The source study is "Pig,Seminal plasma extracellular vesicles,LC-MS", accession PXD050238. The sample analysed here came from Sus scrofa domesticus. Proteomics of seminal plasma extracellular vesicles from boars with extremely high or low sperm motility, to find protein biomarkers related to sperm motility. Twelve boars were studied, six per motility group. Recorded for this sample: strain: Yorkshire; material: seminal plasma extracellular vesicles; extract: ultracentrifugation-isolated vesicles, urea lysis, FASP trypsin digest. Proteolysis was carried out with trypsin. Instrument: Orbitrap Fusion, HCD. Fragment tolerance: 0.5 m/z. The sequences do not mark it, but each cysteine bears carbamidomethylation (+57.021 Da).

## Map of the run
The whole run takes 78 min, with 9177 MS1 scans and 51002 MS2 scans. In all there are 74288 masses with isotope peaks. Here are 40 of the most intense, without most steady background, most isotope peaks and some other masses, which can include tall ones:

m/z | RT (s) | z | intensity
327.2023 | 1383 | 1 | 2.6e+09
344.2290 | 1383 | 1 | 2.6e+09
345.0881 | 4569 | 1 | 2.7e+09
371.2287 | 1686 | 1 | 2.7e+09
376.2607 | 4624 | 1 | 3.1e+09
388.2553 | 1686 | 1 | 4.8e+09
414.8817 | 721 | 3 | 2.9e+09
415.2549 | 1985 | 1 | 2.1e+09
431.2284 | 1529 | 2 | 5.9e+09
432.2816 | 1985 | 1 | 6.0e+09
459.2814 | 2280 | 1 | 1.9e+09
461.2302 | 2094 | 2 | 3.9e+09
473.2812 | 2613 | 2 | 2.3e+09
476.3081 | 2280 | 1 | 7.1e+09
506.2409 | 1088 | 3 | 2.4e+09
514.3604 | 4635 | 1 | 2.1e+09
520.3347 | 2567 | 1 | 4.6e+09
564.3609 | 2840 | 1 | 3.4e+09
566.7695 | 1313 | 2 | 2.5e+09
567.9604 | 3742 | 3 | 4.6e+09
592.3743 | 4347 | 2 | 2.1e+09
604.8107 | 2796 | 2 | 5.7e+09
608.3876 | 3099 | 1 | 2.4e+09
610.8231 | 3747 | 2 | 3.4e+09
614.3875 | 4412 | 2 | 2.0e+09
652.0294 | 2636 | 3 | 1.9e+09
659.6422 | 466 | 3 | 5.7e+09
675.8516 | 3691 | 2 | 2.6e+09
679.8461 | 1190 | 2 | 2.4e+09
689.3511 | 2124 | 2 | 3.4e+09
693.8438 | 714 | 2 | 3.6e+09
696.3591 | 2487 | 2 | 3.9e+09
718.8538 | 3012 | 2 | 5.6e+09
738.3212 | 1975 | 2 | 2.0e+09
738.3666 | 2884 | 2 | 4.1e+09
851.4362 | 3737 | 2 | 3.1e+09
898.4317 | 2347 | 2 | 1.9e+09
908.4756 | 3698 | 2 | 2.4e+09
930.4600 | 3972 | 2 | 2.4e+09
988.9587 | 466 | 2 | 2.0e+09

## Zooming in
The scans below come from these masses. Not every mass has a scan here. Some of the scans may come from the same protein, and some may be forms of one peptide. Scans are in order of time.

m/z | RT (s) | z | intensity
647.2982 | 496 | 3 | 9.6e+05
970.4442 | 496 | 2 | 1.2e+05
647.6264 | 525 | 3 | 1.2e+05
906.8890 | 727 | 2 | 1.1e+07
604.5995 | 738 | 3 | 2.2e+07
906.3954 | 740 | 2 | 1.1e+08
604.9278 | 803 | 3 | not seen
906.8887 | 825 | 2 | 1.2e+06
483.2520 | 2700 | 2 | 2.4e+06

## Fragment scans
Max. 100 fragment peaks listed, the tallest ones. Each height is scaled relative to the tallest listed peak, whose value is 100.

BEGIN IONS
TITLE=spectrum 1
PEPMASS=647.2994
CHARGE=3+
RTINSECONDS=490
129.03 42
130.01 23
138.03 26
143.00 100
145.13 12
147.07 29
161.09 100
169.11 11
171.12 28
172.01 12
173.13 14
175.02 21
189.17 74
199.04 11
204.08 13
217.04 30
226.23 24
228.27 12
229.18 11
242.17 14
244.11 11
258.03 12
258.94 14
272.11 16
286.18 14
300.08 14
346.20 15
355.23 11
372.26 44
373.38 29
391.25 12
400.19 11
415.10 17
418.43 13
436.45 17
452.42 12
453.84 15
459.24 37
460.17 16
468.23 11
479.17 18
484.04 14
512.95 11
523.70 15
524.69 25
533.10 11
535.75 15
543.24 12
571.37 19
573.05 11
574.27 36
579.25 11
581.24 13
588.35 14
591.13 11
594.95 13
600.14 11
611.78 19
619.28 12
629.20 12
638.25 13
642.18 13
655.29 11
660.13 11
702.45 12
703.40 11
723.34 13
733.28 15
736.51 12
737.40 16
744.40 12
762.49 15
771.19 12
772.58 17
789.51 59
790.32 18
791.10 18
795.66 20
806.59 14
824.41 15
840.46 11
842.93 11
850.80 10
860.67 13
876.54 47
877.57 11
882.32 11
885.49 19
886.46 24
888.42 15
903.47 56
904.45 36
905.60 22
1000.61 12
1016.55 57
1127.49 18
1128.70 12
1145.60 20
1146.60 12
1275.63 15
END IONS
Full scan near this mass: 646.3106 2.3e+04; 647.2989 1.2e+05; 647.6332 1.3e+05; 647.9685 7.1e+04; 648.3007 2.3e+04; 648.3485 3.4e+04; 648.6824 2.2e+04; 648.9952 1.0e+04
Ion assignments: y1 at 147.07, y3 at 372.26, y4 at 459.24, y5 at 574.27, y6 at 702.45, y8 at 903.47, y9 at 1016.55, y10 at 1145.60, y16++ at 876.54, b2 at 189.17, b6 at 579.25, y1-H2O at 129.03, y8-H2O at 885.49, y8-NH3 at 886.46, b2-H2O at 171.12, a2 at 161.09, y11++ or a7 at 638.25, y7 or y14++ at 789.51, y8 13C at 904.45, y10 13C at 1146.60
Shortlist: {"STSSDTSEELNSQDSPKK": "secure, 99%"}
Protein: Na(+)/H(+) exchange regulatory cofactor NHE-RF (NHERF1, A0A4X1SHQ2)

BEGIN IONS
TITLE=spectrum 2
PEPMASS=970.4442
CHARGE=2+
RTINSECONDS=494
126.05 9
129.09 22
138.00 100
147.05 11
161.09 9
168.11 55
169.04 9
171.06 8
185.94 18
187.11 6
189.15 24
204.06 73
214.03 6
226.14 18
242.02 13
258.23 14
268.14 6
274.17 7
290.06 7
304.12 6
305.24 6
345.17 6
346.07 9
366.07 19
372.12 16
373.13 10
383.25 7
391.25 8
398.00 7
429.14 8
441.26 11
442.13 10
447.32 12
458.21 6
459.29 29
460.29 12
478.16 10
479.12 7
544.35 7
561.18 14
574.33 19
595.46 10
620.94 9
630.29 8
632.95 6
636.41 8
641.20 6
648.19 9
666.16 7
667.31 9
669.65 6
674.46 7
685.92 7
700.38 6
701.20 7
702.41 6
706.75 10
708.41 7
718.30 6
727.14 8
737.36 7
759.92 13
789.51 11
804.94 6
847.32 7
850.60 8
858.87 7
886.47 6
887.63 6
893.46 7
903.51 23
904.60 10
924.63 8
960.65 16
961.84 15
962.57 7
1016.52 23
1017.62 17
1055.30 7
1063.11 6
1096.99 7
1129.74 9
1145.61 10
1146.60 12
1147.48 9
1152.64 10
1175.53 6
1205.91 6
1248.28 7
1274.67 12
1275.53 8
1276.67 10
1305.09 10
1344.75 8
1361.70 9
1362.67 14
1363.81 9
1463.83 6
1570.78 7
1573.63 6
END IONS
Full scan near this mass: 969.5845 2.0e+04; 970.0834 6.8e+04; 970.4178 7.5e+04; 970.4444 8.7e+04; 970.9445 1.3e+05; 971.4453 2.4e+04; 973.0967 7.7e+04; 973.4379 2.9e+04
Same neutral mass as scan 1, at another charge and at about the same time. Recurring here: scan 1's b2, y1, y4, y5, y6, y8, y9 and y10.
Ion assignments: y1 at 147.05, y4 at 459.29, y5 at 574.33, y6 at 702.41, y8 at 903.51, y9 at 1016.52, y10 at 1145.61, y11 at 1274.67, y12 at 1361.70, b2 at 189.15, b5 at 478.16, b7 at 666.16, y1-H2O at 129.09, y4-H2O at 441.26, y8-NH3 at 886.47, b2-H2O at 171.06, b4-H2O at 345.17, b6-H2O at 561.18, b7-H2O at 648.19, a2 at 161.09, y2-NH3 or b3-H2O at 258.23, y7 or y14++ at 789.51, y4 13C at 460.29, y8 13C at 904.60, y9 13C at 1017.62, y11 13C at 1275.53
Shortlist: {"STSSDTSEELNSQDSPKK": "secure, 99%"}
Protein: Na(+)/H(+) exchange regulatory cofactor NHE-RF (NHERF1, A0A4X1SHQ2)

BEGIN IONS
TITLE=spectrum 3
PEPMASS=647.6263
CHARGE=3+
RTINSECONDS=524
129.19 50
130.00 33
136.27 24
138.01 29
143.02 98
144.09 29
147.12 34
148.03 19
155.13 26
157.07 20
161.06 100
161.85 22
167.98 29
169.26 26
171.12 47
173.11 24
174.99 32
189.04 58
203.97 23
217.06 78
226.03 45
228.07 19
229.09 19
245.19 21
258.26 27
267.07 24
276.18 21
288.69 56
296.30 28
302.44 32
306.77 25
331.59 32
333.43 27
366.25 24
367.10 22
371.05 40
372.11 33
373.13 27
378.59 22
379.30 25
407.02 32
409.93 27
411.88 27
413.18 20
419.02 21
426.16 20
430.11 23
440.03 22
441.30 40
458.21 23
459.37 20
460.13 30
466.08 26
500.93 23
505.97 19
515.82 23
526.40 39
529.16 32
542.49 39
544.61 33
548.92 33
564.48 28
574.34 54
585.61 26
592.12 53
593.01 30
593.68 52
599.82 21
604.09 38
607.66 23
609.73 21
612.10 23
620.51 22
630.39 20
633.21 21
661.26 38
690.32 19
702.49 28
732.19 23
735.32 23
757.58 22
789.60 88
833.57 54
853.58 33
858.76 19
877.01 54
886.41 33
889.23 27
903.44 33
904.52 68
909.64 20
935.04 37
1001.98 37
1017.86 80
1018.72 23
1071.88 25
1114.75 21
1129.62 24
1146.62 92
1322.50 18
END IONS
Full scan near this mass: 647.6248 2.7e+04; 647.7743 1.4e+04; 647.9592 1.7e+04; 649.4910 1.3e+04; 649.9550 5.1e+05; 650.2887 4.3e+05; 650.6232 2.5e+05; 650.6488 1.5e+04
Relative to scan 1, this peptide measures about 0.98 Da heavier. Recurring here: that scan's b2, y1, y5, y6 and y16++.
Ion assignments: y1 at 147.12, y5 at 574.34, y6 at 702.49, y7 at 789.60, y8 at 904.52, y10 at 1146.62, y11+++ at 426.16, y15++ at 833.57, y16++ at 877.01, b2 at 189.04, b3 at 276.18, b12++ at 620.51, y1-H2O at 129.19, b5-H2O at 460.13, a2 at 161.06, y2-NH3 or b3-H2O at 258.26
Shortlist: {"STSSDTSEELN[Deamidated]SQDSPKK": "probable, 95%"}
Protein: Na(+)/H(+) exchange regulatory cofactor NHE-RF (NHERF1, A0A4X1SHQ2)

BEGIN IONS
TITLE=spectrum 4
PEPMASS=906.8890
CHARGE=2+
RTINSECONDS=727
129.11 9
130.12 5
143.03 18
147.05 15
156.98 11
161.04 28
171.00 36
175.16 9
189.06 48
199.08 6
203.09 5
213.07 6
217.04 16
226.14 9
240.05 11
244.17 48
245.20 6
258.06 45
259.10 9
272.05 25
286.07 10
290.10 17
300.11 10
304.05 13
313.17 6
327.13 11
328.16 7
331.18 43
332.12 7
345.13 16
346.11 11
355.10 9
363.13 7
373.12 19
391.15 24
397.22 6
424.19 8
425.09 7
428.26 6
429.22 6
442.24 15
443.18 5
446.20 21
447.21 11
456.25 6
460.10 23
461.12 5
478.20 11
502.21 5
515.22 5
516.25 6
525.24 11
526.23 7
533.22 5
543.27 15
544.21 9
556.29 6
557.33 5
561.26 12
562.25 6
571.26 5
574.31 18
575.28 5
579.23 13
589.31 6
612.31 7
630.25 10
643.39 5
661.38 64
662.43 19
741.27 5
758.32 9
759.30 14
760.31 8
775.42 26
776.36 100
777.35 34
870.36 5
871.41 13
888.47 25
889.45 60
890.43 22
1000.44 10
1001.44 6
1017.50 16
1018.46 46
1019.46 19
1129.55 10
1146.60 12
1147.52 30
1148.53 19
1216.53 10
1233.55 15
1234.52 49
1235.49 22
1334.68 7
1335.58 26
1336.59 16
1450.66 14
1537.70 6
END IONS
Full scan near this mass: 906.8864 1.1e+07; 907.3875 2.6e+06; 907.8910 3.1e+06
Relative to scan 3, the neutral mass is about 128.09 Da lighter. The peaks in common include scan 3's b2 and y1. Moved by the same mass: that scan's y5 to 446.20 (y4 here), y6 to 574.31 (y5 here), y7 to 661.38 (y6 here), y8 to 776.36 (y7 here), y10 to 1018.46 (y9 here).
Ion assignments: y1 at 147.05, y2 at 244.17, y3 at 331.18, y4 at 446.20, y5 at 574.31, y6 at 661.38, y7 at 776.36, y8 at 889.45, y9 at 1018.46, y10 at 1147.52, y11 at 1234.52, y12 at 1335.58, y13 at 1450.66, y14 at 1537.70, b2 at 189.06, b4 at 363.13, b5 at 478.20, b6 at 579.23, y1-H2O at 129.11, y2-H2O at 226.14, y3-H2O at 313.17, y4-H2O at 428.26, y5-H2O at 556.29, y6-H2O at 643.39, y7-H2O at 758.32, y7-NH3 at 759.30, y8-H2O at 871.41, y9-H2O at 1000.44, y11-H2O at 1216.53, b2-H2O at 171.00, b3-H2O at 258.06, b4-H2O at 345.13, b5-H2O at 460.10, b6-H2O at 561.26, a2 at 161.04, y5 13C at 575.28, y6 13C at 662.43, y7-NH3 13C at 760.31, y7 13C at 777.35, y8 13C at 890.43, y9 13C at 1019.46, y10 13C at 1148.53, y11 13C at 1235.49, y12 13C at 1336.59
Shortlist: {"STSSDTSEELN[Deamidated]SQDSPK": "probable, 95%"}
Protein: Na(+)/H(+) exchange regulatory cofactor NHE-RF (NHERF1, A0A4X1SHQ2)

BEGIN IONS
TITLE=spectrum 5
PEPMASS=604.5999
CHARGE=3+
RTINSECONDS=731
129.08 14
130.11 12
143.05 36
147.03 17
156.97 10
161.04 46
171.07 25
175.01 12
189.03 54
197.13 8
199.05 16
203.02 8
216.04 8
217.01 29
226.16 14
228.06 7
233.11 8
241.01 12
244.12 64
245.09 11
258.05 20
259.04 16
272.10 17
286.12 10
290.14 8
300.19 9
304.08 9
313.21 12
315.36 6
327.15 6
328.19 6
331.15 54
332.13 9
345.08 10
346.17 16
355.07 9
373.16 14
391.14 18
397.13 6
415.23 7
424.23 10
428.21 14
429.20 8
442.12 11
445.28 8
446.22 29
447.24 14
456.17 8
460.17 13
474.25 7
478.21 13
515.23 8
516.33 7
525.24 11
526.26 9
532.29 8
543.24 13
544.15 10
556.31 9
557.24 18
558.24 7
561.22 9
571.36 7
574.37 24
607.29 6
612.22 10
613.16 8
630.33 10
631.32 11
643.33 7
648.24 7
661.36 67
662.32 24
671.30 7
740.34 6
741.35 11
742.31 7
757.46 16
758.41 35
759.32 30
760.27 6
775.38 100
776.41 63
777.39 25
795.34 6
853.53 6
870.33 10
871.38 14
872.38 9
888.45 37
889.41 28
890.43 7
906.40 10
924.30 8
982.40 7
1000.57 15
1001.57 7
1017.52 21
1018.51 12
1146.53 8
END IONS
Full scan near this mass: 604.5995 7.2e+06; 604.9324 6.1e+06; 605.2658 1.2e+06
Compared with scan 4, the neutral mass is about 0.99 Da lighter. The peaks in common include scan 4's b2, b5, y1, y2, y3, y4, y5 and y6.
Ion assignments: y1 at 147.03, y2 at 244.12, y3 at 331.15, y4 at 446.22, y5 at 574.37, y6 at 661.36, y7 at 775.38, y8 at 888.45, y9 at 1017.52, y10 at 1146.53, b2 at 189.03, b5 at 478.21, b8 at 795.34, b9 at 924.30, b14++ at 741.35, y1-H2O at 129.08, y2-H2O at 226.16, y3-H2O at 313.21, y4-H2O at 428.21, y5-H2O at 556.31, y5-NH3 at 557.24, y6-H2O at 643.33, y8-NH3 at 871.38, b2-H2O at 171.07, b5-H2O at 460.17, b6-H2O at 561.22, b7-H2O at 648.24, a2 at 161.04, y5-NH3 13C at 558.24, y6 13C at 662.32, y7 13C at 776.41, y8-NH3 13C at 872.38, y9 13C at 1018.51
Shortlist: {"STSSDTSEELNSQDSPK": "secure, 99%"}
Protein: Na(+)/H(+) exchange regulatory cofactor NHE-RF (NHERF1, A0A4X1SHQ2)

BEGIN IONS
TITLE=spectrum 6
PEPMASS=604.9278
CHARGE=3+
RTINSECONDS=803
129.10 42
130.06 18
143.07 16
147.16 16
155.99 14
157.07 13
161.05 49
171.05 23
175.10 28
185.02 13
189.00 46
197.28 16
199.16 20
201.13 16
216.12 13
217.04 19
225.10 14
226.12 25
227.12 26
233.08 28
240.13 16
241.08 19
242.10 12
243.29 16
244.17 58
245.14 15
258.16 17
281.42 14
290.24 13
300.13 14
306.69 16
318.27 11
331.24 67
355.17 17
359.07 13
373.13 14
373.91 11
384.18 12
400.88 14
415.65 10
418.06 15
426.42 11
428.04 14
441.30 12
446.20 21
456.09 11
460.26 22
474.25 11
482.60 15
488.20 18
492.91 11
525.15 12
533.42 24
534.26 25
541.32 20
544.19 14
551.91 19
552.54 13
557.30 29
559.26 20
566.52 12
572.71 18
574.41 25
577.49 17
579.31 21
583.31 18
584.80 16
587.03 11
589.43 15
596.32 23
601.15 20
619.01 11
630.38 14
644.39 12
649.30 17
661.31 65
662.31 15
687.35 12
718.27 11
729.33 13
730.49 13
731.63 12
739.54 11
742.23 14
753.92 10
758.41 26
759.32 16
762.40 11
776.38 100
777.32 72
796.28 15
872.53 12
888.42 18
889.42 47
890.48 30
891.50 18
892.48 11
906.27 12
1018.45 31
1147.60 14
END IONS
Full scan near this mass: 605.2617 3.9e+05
Same neutral mass as scan 4, in a different charge state. The peaks in common include that scan's y2, y3, y4, y6, y7, y8, y9 and y10.
Ion assignments: y1 at 147.16, y2 at 244.17, y3 at 331.24, y4 at 446.20, y6 at 661.31, y7 at 776.38, y8 at 889.42, y9 at 1018.45, y10 at 1147.60, b2 at 189.00, b6 at 579.31, y1-H2O at 129.10, y2-H2O at 226.12, y2-NH3 at 227.12, y5-NH3 at 557.30, b2-H2O at 171.05, b3-H2O at 258.16, a2 at 161.05, y10++ or y5 at 574.41, y6 13C at 662.31, y8 13C at 890.48
Shortlist: {"STSSDTSEELN[Deamidated]SQDSPK": "probable, 95%"}
Protein: Na(+)/H(+) exchange regulatory cofactor NHE-RF (NHERF1, A0A4X1SHQ2)

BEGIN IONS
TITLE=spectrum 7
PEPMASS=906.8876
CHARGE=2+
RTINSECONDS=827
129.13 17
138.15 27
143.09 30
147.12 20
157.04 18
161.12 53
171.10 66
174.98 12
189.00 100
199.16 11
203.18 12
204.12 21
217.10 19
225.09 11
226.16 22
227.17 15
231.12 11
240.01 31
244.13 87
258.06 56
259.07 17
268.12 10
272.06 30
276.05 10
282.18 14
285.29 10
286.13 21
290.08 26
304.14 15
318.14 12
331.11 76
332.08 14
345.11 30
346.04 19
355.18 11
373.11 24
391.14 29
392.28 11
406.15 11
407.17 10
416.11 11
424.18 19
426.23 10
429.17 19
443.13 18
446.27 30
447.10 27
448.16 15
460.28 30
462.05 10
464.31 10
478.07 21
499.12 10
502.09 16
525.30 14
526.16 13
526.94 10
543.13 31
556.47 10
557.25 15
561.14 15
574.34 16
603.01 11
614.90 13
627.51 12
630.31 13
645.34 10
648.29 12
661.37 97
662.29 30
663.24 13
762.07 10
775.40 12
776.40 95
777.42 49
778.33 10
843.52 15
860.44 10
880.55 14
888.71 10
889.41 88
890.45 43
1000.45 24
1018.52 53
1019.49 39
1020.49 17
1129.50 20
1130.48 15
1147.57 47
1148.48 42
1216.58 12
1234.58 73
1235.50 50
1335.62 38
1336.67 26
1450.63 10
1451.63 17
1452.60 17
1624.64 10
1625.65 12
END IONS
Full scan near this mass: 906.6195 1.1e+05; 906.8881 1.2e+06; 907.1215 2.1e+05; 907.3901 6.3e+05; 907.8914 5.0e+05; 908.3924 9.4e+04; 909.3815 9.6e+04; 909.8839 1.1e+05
The same neutral mass as scan 6, at another charge and at about the same time. Recurring here: that scan's y2, y3, y4, y6, y7, y8, y9 and y10.
Ion assignments: y1 at 147.12, y2 at 244.13, y3 at 331.11, y4 at 446.27, y5 at 574.34, y6 at 661.37, y7 at 776.40, y8 at 889.41, y9 at 1018.52, y10 at 1147.57, y11 at 1234.58, y12 at 1335.62, y13 at 1450.63, y15 at 1624.64, b2 at 189.00, b3 at 276.05, b5 at 478.07, y1-H2O at 129.13, y2-H2O at 226.16, y5-NH3 at 557.25, y9-H2O at 1000.45, y10-H2O at 1129.50, y11-H2O at 1216.58, b2-H2O at 171.10, b3-H2O at 258.06, b4-H2O at 345.11, b5-H2O at 460.28, b7-H2O at 648.29, a2 at 161.12, y6 13C at 662.29, y7 13C at 777.42, y8 13C at 890.45, y9 13C at 1019.49, y10 13C at 1148.48, y11 13C at 1235.50, y12 13C at 1336.67, y15 13C at 1625.65
Shortlist: {"STSSDTSEELN[Deamidated]SQDSPK": "probable, 95%"}
Protein: Na(+)/H(+) exchange regulatory cofactor NHE-RF (NHERF1, A0A4X1SHQ2)

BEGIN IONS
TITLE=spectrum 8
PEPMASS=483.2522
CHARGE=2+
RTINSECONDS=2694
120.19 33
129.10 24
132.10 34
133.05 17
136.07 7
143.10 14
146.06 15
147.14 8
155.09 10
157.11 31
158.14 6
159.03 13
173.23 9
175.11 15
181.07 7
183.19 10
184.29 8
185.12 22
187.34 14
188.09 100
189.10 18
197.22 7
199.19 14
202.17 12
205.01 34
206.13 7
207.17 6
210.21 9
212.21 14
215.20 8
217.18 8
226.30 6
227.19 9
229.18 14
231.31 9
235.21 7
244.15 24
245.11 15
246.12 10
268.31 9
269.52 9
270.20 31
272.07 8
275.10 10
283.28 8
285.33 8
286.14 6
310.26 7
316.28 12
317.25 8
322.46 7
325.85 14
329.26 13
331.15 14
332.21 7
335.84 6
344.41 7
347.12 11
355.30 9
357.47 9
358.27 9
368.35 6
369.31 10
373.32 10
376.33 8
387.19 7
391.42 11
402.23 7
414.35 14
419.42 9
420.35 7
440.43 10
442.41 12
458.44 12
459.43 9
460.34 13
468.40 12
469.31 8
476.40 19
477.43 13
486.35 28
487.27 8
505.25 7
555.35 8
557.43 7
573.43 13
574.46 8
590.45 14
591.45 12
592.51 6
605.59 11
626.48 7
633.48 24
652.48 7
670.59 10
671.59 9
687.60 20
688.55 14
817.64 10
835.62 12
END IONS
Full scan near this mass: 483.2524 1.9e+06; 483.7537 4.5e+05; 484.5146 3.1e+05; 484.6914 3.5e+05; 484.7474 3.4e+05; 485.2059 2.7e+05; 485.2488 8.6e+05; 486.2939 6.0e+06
Ion assignments: y1 at 132.10, b2 at 244.15, b3 at 373.32, b4 at 486.35, b5 at 633.48, y2-NH3 at 229.18, b2-H2O at 226.30, b2-NH3 at 227.19, b3-H2O at 355.30, F immonium at 120.19, b4 13C at 487.27
Shortlist: {"KN[Deamidated]ELFSNL": "secure, 99%"}
Protein: Na(+)/H(+) exchange regulatory cofactor NHE-RF (NHERF1, A0A4X1SHQ2)

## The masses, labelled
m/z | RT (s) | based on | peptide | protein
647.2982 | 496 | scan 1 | STSSDTSEELNSQDSPKK | NHERF1
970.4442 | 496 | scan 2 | STSSDTSEELNSQDSPKK | NHERF1
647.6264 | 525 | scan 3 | STSSDTSEELN[Deamidated]SQDSPKK | NHERF1
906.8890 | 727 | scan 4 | STSSDTSEELN[Deamidated]SQDSPK | NHERF1
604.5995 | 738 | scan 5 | STSSDTSEELNSQDSPK | NHERF1
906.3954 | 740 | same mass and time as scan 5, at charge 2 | STSSDTSEELNSQDSPK | NHERF1
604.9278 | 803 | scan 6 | STSSDTSEELN[Deamidated]SQDSPK | NHERF1
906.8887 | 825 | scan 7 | STSSDTSEELN[Deamidated]SQDSPK | NHERF1
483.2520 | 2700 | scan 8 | KN[Deamidated]ELFSNL | NHERF1

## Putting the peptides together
- Scans 1, 2, 3, 4, 5, 6, 7 and 8: 3 peptides of Na(+)/H(+) exchange regulatory cofactor NHE-RF (NHERF1, A0A4X1SHQ2). These scans cover residues 295-312 and 358-365 of its 365 residues.